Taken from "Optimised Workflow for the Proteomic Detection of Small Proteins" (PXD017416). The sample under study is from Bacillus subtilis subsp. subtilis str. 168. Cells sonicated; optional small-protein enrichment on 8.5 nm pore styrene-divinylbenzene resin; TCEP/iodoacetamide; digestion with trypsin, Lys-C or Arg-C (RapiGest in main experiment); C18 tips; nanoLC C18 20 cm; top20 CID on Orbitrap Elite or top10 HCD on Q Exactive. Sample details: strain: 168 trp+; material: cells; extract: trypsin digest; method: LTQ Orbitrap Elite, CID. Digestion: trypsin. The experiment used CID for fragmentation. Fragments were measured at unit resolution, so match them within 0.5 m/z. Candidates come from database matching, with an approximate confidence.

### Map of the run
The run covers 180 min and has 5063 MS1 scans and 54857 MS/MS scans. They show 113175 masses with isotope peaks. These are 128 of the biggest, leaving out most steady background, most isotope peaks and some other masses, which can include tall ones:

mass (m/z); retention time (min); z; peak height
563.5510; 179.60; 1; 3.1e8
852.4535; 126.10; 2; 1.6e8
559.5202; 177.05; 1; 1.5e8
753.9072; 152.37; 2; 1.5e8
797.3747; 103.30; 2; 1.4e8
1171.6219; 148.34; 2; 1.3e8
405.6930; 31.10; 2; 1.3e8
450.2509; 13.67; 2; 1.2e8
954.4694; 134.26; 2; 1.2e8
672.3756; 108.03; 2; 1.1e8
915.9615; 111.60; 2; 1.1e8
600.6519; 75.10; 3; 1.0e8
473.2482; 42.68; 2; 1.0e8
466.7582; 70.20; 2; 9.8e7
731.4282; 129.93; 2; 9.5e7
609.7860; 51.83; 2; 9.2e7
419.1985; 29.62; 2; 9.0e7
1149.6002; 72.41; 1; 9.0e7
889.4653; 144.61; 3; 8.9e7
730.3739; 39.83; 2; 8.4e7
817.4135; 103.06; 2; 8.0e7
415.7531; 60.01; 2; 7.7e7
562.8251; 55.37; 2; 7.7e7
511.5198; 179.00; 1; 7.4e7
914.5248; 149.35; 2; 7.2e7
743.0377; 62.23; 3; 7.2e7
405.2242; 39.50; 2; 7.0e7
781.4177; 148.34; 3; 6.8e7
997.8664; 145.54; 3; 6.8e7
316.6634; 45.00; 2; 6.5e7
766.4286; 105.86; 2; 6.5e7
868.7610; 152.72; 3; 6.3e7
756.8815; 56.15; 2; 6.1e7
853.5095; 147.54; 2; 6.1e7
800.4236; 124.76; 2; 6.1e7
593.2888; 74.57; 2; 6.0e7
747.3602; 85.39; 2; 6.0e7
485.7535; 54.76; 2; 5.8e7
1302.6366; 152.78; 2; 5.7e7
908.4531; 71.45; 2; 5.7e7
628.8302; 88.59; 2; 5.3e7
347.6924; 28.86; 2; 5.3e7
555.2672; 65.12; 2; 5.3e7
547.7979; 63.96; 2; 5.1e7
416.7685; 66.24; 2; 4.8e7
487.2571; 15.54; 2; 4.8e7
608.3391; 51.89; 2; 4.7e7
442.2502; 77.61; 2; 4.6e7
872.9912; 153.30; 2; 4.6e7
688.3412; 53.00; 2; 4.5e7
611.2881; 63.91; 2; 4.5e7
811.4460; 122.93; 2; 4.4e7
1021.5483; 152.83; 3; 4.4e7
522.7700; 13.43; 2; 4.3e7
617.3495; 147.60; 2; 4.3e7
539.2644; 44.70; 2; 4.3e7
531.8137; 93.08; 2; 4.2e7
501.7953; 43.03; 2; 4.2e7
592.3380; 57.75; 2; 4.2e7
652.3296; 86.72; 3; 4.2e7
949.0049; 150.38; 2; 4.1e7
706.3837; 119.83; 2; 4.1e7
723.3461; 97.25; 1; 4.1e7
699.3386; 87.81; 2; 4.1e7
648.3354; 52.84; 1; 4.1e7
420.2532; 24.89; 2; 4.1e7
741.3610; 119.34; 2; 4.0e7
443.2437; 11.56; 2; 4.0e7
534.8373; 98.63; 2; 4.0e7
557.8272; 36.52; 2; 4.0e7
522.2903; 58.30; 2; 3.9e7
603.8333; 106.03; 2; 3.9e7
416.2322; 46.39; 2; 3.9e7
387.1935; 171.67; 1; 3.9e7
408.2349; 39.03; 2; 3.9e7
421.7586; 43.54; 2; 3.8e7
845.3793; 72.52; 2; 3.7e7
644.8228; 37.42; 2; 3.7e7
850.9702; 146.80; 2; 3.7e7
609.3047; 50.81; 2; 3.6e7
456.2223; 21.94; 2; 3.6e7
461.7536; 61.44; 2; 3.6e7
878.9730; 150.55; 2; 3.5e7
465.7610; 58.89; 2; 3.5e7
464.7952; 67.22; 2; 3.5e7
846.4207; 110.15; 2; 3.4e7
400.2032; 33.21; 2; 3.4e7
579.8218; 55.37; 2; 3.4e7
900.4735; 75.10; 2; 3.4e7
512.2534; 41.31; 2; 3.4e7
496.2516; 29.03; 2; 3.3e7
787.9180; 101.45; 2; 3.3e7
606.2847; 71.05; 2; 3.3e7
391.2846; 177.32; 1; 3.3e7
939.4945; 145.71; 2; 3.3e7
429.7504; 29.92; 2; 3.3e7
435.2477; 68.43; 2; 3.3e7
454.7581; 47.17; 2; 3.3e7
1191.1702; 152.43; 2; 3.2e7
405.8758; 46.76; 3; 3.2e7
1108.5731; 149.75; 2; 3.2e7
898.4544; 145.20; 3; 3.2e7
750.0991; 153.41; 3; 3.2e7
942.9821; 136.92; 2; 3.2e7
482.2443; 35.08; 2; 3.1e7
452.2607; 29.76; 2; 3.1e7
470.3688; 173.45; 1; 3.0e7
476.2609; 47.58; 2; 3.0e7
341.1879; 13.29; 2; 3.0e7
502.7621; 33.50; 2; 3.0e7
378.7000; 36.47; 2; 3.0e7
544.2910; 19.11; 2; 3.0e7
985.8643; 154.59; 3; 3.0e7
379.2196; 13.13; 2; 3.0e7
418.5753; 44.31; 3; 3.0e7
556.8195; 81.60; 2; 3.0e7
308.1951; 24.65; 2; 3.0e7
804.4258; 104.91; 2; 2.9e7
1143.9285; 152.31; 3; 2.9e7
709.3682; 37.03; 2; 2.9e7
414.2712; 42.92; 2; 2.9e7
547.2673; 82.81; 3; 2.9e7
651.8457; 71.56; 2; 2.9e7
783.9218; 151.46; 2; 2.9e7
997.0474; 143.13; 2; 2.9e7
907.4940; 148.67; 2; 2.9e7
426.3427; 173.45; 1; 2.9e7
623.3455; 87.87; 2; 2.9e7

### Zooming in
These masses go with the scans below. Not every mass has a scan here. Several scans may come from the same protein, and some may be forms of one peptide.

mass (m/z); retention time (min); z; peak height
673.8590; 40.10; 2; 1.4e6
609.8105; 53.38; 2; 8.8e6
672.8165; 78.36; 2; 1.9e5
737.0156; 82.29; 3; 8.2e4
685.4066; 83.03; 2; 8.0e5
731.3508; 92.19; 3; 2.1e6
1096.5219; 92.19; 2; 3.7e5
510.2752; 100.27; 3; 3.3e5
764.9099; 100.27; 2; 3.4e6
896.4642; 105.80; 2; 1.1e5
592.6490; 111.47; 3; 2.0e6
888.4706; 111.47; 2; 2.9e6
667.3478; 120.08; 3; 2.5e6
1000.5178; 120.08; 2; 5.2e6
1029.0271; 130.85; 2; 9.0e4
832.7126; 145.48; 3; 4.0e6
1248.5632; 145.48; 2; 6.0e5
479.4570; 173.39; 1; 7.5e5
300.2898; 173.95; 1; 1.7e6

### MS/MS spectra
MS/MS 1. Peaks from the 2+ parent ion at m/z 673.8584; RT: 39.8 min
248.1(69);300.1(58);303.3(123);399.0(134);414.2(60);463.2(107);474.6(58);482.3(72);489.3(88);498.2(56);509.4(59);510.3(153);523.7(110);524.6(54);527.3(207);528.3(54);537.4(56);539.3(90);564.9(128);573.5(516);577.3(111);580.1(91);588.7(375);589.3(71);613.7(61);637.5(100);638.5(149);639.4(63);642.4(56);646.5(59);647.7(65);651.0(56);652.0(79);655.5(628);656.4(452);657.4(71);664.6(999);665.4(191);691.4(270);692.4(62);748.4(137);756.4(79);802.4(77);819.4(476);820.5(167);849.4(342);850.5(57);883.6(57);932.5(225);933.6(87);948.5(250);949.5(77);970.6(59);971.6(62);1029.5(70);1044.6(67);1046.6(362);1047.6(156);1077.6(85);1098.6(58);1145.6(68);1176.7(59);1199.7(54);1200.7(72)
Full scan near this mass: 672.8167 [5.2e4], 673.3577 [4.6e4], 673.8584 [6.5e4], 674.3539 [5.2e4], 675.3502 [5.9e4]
Peptide matches:
- AVVEVTC[+57.0215]VADRK, 99%
Protein: Alpha-galactosidase (melA, O34645)
Ions assigned: p-H2O²⁺ 664.6, y(10)²⁺ 588.7, y(7) 849.4, y(8) 948.5, y(11)²⁺ 638.5, y(6) 748.4, y(2) 303.3, y(9)²⁺ 539.3, y(4) 489.3, y(9) 1077.6, y(8) iso1 949.5, b(11) 1200.7, b(10) 1044.6, y(10) 1176.7, y(7) iso1 850.5

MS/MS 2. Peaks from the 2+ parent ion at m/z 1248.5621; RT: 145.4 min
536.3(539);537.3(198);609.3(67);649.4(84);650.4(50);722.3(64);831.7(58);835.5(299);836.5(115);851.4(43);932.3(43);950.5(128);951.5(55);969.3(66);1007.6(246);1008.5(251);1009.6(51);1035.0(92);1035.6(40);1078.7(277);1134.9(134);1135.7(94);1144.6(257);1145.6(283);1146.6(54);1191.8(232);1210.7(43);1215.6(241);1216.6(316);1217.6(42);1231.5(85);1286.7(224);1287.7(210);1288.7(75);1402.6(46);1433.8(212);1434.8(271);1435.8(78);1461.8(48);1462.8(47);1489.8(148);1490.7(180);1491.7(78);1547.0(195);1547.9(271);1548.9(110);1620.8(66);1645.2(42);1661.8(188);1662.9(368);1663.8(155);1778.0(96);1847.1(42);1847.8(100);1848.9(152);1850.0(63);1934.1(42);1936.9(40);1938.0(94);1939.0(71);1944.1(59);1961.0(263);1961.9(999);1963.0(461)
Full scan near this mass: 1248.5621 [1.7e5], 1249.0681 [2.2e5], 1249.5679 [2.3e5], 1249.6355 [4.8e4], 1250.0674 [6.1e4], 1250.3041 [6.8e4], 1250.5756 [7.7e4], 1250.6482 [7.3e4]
Peptide matches:
- DIISMC[+57.0215]DDLFAAHGDWLPEYK, 99%
Protein: Alpha-galactosidase (melA, O34645)
Ions assigned: y(4) 536.3, y(6) or b(7) 835.5, b(17) 1961.0, y(9) 1144.6, y(8) 1007.6, y(10) 1215.6, y(11) 1286.7, y(12) 1433.8, y(11) iso1 1287.7, y(4) iso1 537.3, y(13) 1547.0, b(15) or y(14) 1661.8, b(13) 1489.8, y(19)²⁺ 1134.9, y(7) or b(8) 950.5, b(16) 1847.8, y(5) 649.4, y(16)²⁺ 969.3, a(13) 1461.8, b(10) 1210.7, y(16) 1936.9, a(9) 1035.6

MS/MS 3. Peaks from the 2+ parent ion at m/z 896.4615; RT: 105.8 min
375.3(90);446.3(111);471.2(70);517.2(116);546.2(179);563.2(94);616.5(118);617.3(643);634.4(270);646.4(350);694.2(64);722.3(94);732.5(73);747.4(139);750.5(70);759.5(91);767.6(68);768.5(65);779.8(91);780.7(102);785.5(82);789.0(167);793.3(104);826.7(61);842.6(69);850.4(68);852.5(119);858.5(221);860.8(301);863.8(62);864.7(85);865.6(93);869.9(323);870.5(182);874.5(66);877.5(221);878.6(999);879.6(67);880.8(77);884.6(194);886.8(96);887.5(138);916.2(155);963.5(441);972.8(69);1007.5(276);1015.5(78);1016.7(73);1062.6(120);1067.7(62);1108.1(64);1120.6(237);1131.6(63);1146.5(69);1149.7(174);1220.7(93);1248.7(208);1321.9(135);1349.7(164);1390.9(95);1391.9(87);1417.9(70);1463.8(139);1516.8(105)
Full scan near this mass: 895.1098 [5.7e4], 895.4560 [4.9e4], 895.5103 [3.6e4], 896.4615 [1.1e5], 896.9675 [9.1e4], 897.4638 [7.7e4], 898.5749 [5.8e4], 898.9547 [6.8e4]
Peptide matches:
- TNINTQLM[+15.9949]TIEAAVTR, 90%
Protein: Alpha-galactosidase (melA, O34645)
Ions assigned: y(6) 646.4, y(9) 1007.5, y(10) 1120.6, y(11) 1248.7, y(14)²⁺ 789.0, y(12) 1349.7, y(13) 1463.8, p-H2O²⁺ 887.5, y(5) 517.2, y(4) 446.3, b(14) 1516.8, y(7) 759.5, y(3) 375.3, b(7) 785.5, b(9)-H2O 1015.5, y(13)²⁺ 732.5, b(13) 1417.9, y(8)-H2O 842.6, b(10) 1146.5, b(7)-H2O 767.6

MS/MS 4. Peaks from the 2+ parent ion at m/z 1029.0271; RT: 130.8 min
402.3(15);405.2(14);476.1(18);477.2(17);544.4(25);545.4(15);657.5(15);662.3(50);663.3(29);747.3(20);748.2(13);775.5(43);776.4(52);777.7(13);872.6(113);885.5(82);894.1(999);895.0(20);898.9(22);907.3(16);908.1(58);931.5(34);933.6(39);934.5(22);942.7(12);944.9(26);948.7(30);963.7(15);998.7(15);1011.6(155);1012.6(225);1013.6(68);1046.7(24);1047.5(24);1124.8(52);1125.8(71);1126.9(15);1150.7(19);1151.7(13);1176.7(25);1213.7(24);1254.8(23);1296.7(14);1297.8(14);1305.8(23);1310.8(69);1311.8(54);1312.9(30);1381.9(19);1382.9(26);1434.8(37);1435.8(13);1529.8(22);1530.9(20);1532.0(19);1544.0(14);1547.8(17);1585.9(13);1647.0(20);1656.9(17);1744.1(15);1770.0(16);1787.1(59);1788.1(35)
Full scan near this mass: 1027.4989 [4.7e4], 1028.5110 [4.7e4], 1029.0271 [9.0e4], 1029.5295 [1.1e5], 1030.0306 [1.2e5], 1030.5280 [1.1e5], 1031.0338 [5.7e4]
Peptide matches:
- [+57.0215]-ITPC[+57.0215]FAGELPEQLAALNR, 35%
Protein: Alpha-galactosidase (melA, O34645), if the peptide is right
Ions assigned: y(9) 1011.6, b(10)-H2O 1125.8, y(12) 1310.8, y(12) iso1 1311.8, y(10) 1124.8, a(7) 776.4, b(8) 933.6, b(12)-H2O 1382.9, y(5) 544.4, b(9) 1046.7, b(11)-H2O 1254.8, b(8) iso1 934.5, b(10)-H2O iso1 1126.9, y(6) 657.5

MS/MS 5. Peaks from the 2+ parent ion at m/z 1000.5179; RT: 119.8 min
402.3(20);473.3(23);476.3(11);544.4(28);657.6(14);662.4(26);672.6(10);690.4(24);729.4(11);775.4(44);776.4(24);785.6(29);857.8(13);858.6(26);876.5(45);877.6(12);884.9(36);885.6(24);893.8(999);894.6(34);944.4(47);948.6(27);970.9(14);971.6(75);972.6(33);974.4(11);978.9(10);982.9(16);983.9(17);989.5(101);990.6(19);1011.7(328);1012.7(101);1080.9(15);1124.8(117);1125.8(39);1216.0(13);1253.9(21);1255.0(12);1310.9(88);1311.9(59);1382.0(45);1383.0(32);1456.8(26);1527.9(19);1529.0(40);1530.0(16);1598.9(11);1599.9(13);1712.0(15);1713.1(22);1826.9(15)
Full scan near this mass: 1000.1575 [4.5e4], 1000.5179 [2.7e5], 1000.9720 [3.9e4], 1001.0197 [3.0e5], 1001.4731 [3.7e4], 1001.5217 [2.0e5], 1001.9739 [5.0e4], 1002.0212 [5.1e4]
Peptide matches:
- ITPC[+57.0215]FAGELPEQLAALNR, 99%
Protein: Alpha-galactosidase (melA, O34645)
Ions assigned: y(16)²⁺ 893.8, y(9) 1011.7, y(10) 1124.8, b(9) 989.5, y(9) iso1 1012.7, y(12) 1310.9, b(9)-H2O 971.6, y(12) iso1 1311.9, y(17)²⁺ 944.4, y(13) 1382.0, b(8) 876.5, y(14) 1529.0, y(10) iso1 1125.8, b(9)-H2O iso1 972.6, y(13) iso1 1383.0, y(7) 785.6, y(5) 544.4, b(8)-H2O 858.6, b(13) 1456.8, a(6) 662.4, b(6) 690.4, y(11) 1253.9, y(3) 402.3, b(9) iso1 990.6, b(14) 1527.9, y(14) iso1 1530.0, b(16) 1712.0, y(6) 657.6, b(15) iso1 1599.9, b(8) iso1 877.6, y(11) iso1 1255.0, b(7)-H2O 729.4, b(15) 1598.9

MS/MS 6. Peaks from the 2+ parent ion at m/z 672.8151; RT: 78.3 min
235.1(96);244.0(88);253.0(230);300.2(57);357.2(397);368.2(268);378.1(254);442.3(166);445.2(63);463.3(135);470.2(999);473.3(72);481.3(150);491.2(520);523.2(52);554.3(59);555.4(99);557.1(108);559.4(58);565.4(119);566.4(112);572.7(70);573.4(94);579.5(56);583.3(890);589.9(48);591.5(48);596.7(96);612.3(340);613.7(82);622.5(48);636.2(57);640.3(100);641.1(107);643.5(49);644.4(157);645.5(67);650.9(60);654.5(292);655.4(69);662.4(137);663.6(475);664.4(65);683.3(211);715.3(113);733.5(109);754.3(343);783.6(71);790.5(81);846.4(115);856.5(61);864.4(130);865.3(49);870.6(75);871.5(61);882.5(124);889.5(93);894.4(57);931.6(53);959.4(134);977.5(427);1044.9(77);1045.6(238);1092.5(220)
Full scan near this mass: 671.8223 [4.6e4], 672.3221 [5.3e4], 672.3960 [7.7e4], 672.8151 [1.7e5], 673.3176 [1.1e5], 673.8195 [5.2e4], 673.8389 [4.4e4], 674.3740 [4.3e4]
Peptide matches:
- EAVYQAAMLDPH, 99%
Protein: Alpha-galactosidase (melA, O34645)
Ions assigned: p-H2O²⁺ 663.6, b(9) 977.5, y(7) 754.3, y(5) 612.3, y(3) 368.2, y(9) 1045.6, y(2) 253.0, b(10) 1092.5, y(6) 683.3, b(6)-H2O 644.4, y(4) 481.3, b(6) 662.4, b(4) 463.3, b(9)-H2O 959.4, b(8) 864.4, y(8) 882.5, b(8)-H2O 846.4, b(7)-H2O 715.3, b(7) 733.5, y(2)-H2O 235.1, b(6)-H2O iso1 645.5, b(4)-H2O 445.2, b(3) 300.2, y(9)²⁺ 523.2, b(8) iso1 865.3

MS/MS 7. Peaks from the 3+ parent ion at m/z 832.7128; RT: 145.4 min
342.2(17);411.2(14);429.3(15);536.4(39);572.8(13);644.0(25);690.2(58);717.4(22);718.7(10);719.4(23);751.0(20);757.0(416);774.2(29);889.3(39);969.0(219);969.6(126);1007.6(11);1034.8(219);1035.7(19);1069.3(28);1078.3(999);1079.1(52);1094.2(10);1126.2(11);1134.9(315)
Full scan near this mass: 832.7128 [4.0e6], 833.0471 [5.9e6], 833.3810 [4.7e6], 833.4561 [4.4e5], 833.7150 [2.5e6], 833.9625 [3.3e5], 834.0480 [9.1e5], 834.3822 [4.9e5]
Same neutral mass as scan 2, at another charge and at about the same time. Recurring here: scan 2's y(4), y(16)²⁺ and y(19)²⁺.
Peptide matches:
- DIISMC[+57.0215]DDLFAAHGDWLPEYK, 99%
Protein: Alpha-galactosidase (melA, O34645)
Ions assigned: y(18)²⁺ 1078.3, y(19)³⁺ 757.0, y(19)²⁺ 1134.9, y(17)²⁺ 1034.8, y(16)²⁺ 969.0, y(17)³⁺ 690.2, y(4) 536.4, y(15)²⁺ 889.3, y(11)²⁺ 644.0, y(18)³⁺ 719.4, y(12)²⁺ 717.4, b(4) 429.3

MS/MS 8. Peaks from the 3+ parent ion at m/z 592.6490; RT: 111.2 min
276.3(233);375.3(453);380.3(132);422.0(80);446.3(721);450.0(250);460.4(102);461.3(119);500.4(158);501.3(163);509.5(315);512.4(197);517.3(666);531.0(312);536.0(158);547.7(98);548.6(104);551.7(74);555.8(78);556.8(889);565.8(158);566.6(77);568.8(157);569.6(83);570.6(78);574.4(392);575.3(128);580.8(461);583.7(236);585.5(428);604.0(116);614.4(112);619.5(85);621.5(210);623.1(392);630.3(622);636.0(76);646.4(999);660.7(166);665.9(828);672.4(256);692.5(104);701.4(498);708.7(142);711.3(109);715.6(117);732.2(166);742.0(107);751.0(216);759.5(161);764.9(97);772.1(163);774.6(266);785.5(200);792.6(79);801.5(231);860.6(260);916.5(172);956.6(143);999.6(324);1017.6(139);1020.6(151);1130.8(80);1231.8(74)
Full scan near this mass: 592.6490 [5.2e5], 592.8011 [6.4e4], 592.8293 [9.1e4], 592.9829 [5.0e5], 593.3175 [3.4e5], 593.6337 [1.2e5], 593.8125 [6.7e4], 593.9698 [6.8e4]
Against scan 3, the neutral mass is about 15.98 Da lighter. Recurring here: scan 3's b(7), y(3), y(4), y(5), y(6) and y(7). Moved by the same mass: scan 3's b(10) to 1130.8.
Peptide matches:
- TNINTQLMTIEAAVTR, 99%
Protein: Alpha-galactosidase (melA, O34645)
Ions assigned: y(6) 646.4, b(10)-H2O²⁺ 556.8, b(12)²⁺ 665.9, y(4) 446.3, y(5) 517.3, b(11)²⁺ 630.3, b(13)²⁺ 701.4, y(3) 375.3, b(9)²⁺ 509.5, y(8) 860.6, b(6) 672.4, b(8)-H2O²⁺ 450.0, y(2) 276.3, b(15)²⁺ 801.5, b(14)²⁺ 751.0, b(11)-H2O²⁺ 621.5, b(7) 785.5, b(8) 916.5, y(14)-H2O²⁺ 772.1, y(7) 759.5, b(10)²⁺ 565.8, b(9)-H2O²⁺ or y(5)-NH3 500.4, b(9) 1017.6, y(7)²⁺ 380.3, b(14)-H2O²⁺ 742.0, b(13)-H2O²⁺ 692.5, y(8)-H2O²⁺ 422.0, b(10) 1130.8, b(15)-H2O²⁺ 792.6

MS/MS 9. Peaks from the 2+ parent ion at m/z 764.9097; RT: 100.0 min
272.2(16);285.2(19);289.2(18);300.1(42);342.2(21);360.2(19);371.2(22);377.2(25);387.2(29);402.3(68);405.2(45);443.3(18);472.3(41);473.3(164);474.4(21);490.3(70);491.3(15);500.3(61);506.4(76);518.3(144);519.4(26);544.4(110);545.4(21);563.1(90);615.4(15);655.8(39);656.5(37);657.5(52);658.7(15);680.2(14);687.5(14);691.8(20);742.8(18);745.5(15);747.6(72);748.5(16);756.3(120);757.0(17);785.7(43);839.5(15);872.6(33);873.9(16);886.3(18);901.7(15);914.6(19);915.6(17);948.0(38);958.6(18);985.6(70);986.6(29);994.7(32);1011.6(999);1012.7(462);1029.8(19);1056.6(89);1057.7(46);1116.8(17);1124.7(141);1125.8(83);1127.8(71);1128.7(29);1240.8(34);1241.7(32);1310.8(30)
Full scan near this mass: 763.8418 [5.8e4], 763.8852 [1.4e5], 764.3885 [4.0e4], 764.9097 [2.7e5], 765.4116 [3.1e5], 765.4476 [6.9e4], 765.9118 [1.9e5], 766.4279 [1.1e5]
Against scan 5, this peptide measures about 471.22 Da lighter. The peaks in common include that scan's y(3), y(5), y(6), y(7), y(9), y(10) and y(12). Shifted by that mass: that scan's b(8) to 405.2 (b(4) here), b(9) to 518.3 (b(5) here), b(13) to 985.6 (b(9) here), b(14) to 1056.6 (b(10) here), b(15) to 1127.8 (b(11) here).
Peptide matches:
- FAGELPEQLAALNR, 99%
Protein: Alpha-galactosidase (melA, O34645)
Ions assigned: y(9) 1011.6, y(9) iso1 1012.7, y(4) 473.3, b(5) 518.3, y(10) 1124.7, p-H2O²⁺ 756.3, y(5) 544.4, y(10)²⁺ 563.1, b(10) 1056.6, y(10) iso1 1125.8, y(9)²⁺ 506.4, b(11) 1127.8, a(5) 490.3, b(9) 985.6, y(3) 402.3, b(5)-H2O 500.3, y(6) 657.5, b(10) iso1 1057.7, b(4) 405.2, y(7) 785.7, y(12)²⁺ 655.8, b(12) 1240.8, b(8) 872.6, b(12) iso1 1241.7, y(9)-NH3 994.7, y(12) 1310.8, b(9) iso1 986.6, b(11) iso1 1128.7, b(4)-H2O 387.2, b(5) iso1 519.4, a(4) 377.2, y(4) iso1 474.4, y(5) iso1 545.4, y(2) 289.2, b(6) 615.4

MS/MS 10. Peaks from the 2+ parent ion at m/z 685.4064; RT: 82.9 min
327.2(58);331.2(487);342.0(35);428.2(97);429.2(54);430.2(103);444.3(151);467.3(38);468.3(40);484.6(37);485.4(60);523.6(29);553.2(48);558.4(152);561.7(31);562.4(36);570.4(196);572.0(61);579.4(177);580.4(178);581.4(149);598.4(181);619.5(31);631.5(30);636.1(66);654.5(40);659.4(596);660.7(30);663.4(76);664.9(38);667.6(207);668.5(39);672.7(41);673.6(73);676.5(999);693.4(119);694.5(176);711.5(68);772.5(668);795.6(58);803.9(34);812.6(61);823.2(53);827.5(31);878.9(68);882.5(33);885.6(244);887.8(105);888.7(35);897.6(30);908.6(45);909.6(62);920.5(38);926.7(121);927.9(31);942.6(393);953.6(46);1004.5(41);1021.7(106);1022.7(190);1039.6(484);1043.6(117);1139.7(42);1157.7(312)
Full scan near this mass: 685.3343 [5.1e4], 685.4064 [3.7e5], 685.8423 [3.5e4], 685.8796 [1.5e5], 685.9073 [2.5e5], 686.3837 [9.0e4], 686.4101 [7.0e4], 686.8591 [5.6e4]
Peptide matches:
- VLNTGLITNLPSK, 99%
Protein: Alpha-galactosidase (melA, O34645)
Ions assigned: p-H2O²⁺ 676.5, y(7) 772.5, y(6) 659.4, y(3) 331.2, b(10) 1039.6, y(9) 942.6, y(11) 1157.7, y(8) 885.6, a(6) or y(11)-H2O²⁺ 570.4, b(10)-NH3 1022.7, b(6) 598.4, b(6)-H2O 580.4, y(11)²⁺ 579.4, b(7)-NH3 694.5, y(5) 558.4, y(4) 444.3, b(9) 926.7, b(7)-H2O 693.4, y(10) 1043.6, b(10)-H2O 1021.7, b(4) 428.2, b(7) 711.5, b(9)-NH3 909.6, b(8) 812.6, b(5) 485.4, b(3) 327.2, b(9)-H2O 908.6, y(11)-H2O 1139.7, b(5)-NH3 468.3, b(5)-H2O 467.3

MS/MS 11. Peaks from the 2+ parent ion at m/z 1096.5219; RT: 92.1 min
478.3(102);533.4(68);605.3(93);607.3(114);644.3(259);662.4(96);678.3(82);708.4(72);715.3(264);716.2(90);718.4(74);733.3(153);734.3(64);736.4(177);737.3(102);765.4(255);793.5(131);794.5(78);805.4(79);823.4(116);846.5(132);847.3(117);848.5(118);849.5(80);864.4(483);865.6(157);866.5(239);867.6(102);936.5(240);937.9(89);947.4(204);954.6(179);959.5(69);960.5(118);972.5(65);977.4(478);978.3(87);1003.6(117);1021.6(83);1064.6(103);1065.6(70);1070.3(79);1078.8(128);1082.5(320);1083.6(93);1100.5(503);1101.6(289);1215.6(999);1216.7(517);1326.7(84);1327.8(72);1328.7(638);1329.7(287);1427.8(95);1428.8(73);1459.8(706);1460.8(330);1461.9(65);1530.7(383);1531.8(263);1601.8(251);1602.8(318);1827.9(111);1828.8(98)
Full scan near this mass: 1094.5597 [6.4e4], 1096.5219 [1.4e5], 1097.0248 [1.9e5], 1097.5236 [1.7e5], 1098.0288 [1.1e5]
Against scan 6, the neutral mass is about 847.41 Da heavier. Recurring here: that scan's b(6), b(7), b(8) and b(9). Moved by the same mass: that scan's y(2) to 1100.5 (y(10) here), y(3) to 1215.6 (y(11) here), y(4) to 1328.7 (y(12) here), y(5) to 1459.8 (y(13) here), y(6) to 1530.7 (y(14) here).
Peptide matches:
- EAVYQAAMLDPHTSAELSMK, 99%
Protein: Alpha-galactosidase (melA, O34645)
Ions assigned: y(11) 1215.6, y(13) 1459.8, y(12) 1328.7, y(11) iso1 1216.7, y(10) 1100.5, b(8) 864.4, b(9) 977.4, y(14) 1530.7, y(13) iso1 1460.8, y(10) iso1 1101.6, y(12) iso1 1329.7, b(7)-H2O 715.3, y(14) iso1 1531.8, b(6)-H2O 644.3, y(7) 765.4, y(15) 1601.8, y(8) 866.5, y(16)²⁺ 865.6, b(7) 733.3, b(15)²⁺ 793.5, y(8)-H2O 848.5, b(9)-NH3 960.5, y(9) 1003.6, y(5) 607.3, b(17) 1827.9, y(4) 478.3, y(8) iso1 867.6, b(17) iso1 1828.8, b(6) 662.4, b(13) 1427.8, b(7)-H2O iso1 716.2, y(17)-H2O²⁺ 937.9, b(9) iso1 978.3, b(12) 1326.7, y(6) 678.3, b(13) iso1 1428.8, b(12) iso1 1327.8, b(9)-H2O 959.5, b(7) iso1 734.3

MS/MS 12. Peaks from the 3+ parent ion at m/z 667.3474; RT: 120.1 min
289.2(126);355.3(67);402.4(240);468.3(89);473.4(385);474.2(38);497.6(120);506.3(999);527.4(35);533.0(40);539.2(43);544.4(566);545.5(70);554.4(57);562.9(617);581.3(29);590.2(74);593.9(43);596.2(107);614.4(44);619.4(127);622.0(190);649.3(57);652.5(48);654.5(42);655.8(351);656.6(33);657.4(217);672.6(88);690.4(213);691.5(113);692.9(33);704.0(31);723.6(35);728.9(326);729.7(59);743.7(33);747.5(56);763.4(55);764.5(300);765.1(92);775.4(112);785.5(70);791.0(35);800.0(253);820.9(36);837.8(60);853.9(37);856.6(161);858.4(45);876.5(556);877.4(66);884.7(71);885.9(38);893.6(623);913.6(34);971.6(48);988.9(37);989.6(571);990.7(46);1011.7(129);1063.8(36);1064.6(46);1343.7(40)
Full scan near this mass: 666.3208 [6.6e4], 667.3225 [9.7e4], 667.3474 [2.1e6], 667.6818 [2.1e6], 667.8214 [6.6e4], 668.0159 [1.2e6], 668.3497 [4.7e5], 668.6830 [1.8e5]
Same neutral mass as scan 5, in a different charge state and at about the same time. The peaks in common include that scan's b(8), b(9), y(3), y(5), y(6), y(7), y(9) and y(16)²⁺.
Peptide matches:
- ITPC[+57.0215]FAGELPEQLAALNR, 99%
Protein: Alpha-galactosidase (melA, O34645)
Ions assigned: y(9)²⁺ 506.3, y(16)²⁺ 893.6, y(10)²⁺ 562.9, b(9) 989.6, y(5) 544.4, b(8) 876.5, y(4) 473.4, y(12)²⁺ 655.8, b(13)²⁺ 728.9, b(14)²⁺ 764.5, b(15)²⁺ 800.0, y(3) 402.4, y(6) 657.4, b(6) 690.4, b(16)²⁺ 856.6, y(9) 1011.7, b(5) 619.4, y(2) 289.2, y(9)-H2O²⁺ 497.6, y(14)²⁺ 765.1, b(12)²⁺ 672.6, y(5) iso1 545.5, y(7) 785.5, b(8) iso1 877.4, b(7) 747.5, b(9)-H2O 971.6, b(9) iso1 990.7, b(8)-H2O 858.4, b(12) 1343.7, y(4) iso1 474.2, y(5)-NH3 527.4, b(15)-H2O²⁺ 791.0, b(17)²⁺ 913.6

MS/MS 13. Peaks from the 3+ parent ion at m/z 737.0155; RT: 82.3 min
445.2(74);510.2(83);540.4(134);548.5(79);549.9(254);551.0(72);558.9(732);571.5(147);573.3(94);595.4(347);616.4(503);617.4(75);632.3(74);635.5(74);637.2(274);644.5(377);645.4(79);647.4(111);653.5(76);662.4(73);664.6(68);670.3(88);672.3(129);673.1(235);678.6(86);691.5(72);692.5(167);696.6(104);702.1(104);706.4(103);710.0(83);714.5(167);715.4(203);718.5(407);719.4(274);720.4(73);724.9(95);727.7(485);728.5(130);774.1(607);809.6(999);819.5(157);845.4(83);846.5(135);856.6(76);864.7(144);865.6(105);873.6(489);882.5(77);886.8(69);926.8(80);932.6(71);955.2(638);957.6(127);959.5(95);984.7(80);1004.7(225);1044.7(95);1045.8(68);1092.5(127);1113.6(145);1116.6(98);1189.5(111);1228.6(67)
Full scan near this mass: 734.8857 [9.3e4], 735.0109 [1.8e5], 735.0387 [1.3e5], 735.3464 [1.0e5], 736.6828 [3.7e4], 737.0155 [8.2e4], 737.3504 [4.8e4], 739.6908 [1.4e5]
Peptide matches:
- EAVYQAAMLDPHTSAELSM[+15.9949]K via the M+1 peak, 98%
Protein: Alpha-galactosidase (melA, O34645)
Ions assigned: y(15)²⁺ 809.6, y(10)²⁺ 558.9, y(17)²⁺ 955.2, y(14)²⁺ 774.1, y(11)²⁺ 616.4, y(16)²⁺ 873.6, b(11)²⁺ 595.4, y(17)³⁺ 637.2, y(12)²⁺ 673.1, y(18)²⁺ 1004.7, b(7)-H2O 715.4, b(13)²⁺ 714.5, b(8)-H2O 846.5, b(10) 1092.5, b(11) 1189.5, y(10) 1116.6, b(9)-H2O 959.5, b(5)-H2O 573.3, y(18)³⁺ 670.3, y(8) 882.5, b(4)-H2O 445.2, b(6) 662.4

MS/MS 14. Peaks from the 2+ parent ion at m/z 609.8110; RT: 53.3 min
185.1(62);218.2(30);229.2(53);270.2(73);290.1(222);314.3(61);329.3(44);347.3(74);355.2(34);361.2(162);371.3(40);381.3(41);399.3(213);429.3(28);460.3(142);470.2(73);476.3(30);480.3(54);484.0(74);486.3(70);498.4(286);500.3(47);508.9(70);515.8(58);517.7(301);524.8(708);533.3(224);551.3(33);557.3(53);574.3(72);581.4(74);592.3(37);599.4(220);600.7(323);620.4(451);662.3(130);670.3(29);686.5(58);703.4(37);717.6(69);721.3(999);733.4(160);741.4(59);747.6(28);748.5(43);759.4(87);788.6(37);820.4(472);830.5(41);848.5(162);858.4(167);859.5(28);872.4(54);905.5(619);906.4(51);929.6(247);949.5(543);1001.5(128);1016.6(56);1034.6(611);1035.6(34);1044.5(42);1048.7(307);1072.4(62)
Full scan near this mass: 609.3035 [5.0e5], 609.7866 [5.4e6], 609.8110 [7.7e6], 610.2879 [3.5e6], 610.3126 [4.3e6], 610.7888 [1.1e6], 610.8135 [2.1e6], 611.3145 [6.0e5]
Relative to scan 1, the neutral mass is about 128.09 Da lighter. Shared peaks include scan 1's b(10). Shifted by that mass: that scan's y(4) to 361.2 (y(3) here), y(6) to 620.4 (y(5) here), y(7) to 721.3 (y(6) here), y(8) to 820.4 (y(7) here), y(9) to 949.5 (y(8) here).
Peptide matches:
- AVVEVTC[+57.0215]VADR, 99%
Protein: Alpha-galactosidase (melA, O34645)
Ions assigned: y(6) 721.3, y(9)²⁺ 524.8, y(8) 949.5, y(7) 820.4, y(5) 620.4, p-H2O²⁺ 600.7, y(9) 1048.7, b(5) 498.4, b(9) 929.6, y(2) 290.1, b(6) 599.4, b(4) 399.3, b(8) 858.4, y(3) 361.2, y(4) 460.3, b(7) 759.4, b(6)-H2O 581.4, b(3) 270.2, y(10)²⁺ 574.3, b(7)-H2O 741.4, a(10) 1016.6, b(5)-H2O 480.3, b(10) 1044.5, a(8) 830.5, b(4)-H2O 381.3, a(4) 371.3, y(6)-H2O 703.4, b(8) iso1 859.5

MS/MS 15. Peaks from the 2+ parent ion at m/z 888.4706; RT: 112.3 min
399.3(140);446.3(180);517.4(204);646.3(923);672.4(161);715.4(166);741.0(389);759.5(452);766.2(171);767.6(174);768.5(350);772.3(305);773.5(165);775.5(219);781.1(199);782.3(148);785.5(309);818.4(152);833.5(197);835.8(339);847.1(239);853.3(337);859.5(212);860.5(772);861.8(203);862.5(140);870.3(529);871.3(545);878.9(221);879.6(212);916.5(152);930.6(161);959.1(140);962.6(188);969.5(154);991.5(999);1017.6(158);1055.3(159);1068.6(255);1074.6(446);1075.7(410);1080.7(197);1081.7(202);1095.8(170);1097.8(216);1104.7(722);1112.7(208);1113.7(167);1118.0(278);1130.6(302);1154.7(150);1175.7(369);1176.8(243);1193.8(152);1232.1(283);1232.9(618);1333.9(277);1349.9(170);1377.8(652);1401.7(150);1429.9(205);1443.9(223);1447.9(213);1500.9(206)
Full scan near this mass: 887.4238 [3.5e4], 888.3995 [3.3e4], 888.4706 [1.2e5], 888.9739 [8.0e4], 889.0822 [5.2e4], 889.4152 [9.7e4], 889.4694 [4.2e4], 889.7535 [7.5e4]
The same neutral mass as scan 8, at another charge. Shared peaks include scan 8's b(8), b(9), b(10), y(4), y(5), y(6), y(7) and y(8).
Peptide matches:
- TNINTQLMTIEAAVTR, 99%
Protein: Alpha-galactosidase (melA, O34645)
Ions assigned: y(9) 991.5, y(6) 646.3, y(8) 860.5, y(10) 1104.7, y(11) 1232.9, y(7) 759.5, b(7)-NH3 768.5, b(7) 785.5, b(10) 1130.6, y(12) 1333.9, y(13) 1447.9, p-H2O²⁺ 879.6, b(10)-H2O 1112.7, b(14) 1500.9, y(5) 517.4, y(14)²⁺ 781.1, y(4) 446.3, b(10)-H2O iso1 1113.7, b(6) 672.4, b(9) 1017.6, b(8) 916.5, b(13) 1401.7

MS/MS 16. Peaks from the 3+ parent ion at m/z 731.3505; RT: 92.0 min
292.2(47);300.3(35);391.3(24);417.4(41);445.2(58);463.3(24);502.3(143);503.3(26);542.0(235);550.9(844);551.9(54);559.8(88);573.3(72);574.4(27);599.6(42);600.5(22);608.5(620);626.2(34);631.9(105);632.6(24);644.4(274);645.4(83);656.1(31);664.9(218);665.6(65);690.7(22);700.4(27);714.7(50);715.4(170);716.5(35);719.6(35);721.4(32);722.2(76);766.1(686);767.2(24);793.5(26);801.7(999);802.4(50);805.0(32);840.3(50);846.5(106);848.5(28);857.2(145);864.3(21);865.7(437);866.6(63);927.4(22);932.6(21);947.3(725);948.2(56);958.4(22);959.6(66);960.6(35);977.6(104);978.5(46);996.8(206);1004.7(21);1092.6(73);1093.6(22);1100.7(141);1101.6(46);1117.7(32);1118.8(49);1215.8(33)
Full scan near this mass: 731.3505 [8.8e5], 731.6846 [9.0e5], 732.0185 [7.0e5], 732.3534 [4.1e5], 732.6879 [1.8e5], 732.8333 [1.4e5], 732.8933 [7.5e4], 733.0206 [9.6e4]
The same neutral mass as scan 11, at another charge and at about the same time. Recurring here: scan 11's b(9), y(10), y(11) and y(16)²⁺.
Peptide matches:
- EAVYQAAMLDPHTSAELSMK, 99%
Protein: Alpha-galactosidase (melA, O34645)
Ions assigned: y(15)²⁺ 801.7, y(10)²⁺ 550.9, y(17)²⁺ 947.3, y(14)²⁺ 766.1, y(11)²⁺ 608.5, y(16)²⁺ 865.7, b(6)-H2O 644.4, y(10)-H2O²⁺ 542.0, y(12)²⁺ or y(18)³⁺ 664.9, y(18)²⁺ 996.8, b(7)-H2O 715.4, y(9)²⁺ 502.3, y(10) 1100.7, b(8)-H2O 846.5, y(17)³⁺ 631.9, b(9) 977.6, b(10) 1092.6, b(9)-H2O 959.6, y(10) iso1 1101.6, b(9) iso1 978.5, b(3) 300.3, y(11) 1215.8, y(8)-H2O 848.5, b(4) 463.3, b(10) iso1 1093.6

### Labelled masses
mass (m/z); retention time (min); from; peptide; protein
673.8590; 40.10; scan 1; AVVEVTC[+57.0215]VADRK; melA
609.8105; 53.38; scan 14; AVVEVTC[+57.0215]VADR; melA
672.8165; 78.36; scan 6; EAVYQAAMLDPH; melA
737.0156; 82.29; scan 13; EAVYQAAMLDPHTSAELSM[+15.9949]K via the M+1 peak; melA
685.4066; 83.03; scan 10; VLNTGLITNLPSK; melA
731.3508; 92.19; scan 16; EAVYQAAMLDPHTSAELSMK; melA
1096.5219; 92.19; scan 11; EAVYQAAMLDPHTSAELSMK; melA
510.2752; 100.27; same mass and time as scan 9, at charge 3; FAGELPEQLAALNR; melA
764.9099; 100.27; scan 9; FAGELPEQLAALNR; melA
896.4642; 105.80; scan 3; TNINTQLM[+15.9949]TIEAAVTR; melA
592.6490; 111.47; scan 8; TNINTQLMTIEAAVTR; melA
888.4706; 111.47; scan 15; TNINTQLMTIEAAVTR; melA
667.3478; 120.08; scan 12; ITPC[+57.0215]FAGELPEQLAALNR; melA
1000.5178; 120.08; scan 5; ITPC[+57.0215]FAGELPEQLAALNR; melA
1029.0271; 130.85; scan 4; [+57.0215]-ITPC[+57.0215]FAGELPEQLAALNR (only a guess); melA, if the peptide is right
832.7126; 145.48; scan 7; DIISMC[+57.0215]DDLFAAHGDWLPEYK; melA
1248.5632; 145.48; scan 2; DIISMC[+57.0215]DDLFAAHGDWLPEYK; melA
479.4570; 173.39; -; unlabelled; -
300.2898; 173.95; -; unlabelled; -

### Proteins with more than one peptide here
- Scans 1, 2, 3, 5, 6, 7, 8, 9, 10, 11, 12, 13, 14, 15 and 16: 9 peptides of Alpha-galactosidase (melA, O34645). These scans cover residues 330-354, 356-389 and 392-432 of its 432 residues. Scan 4 may belong here too.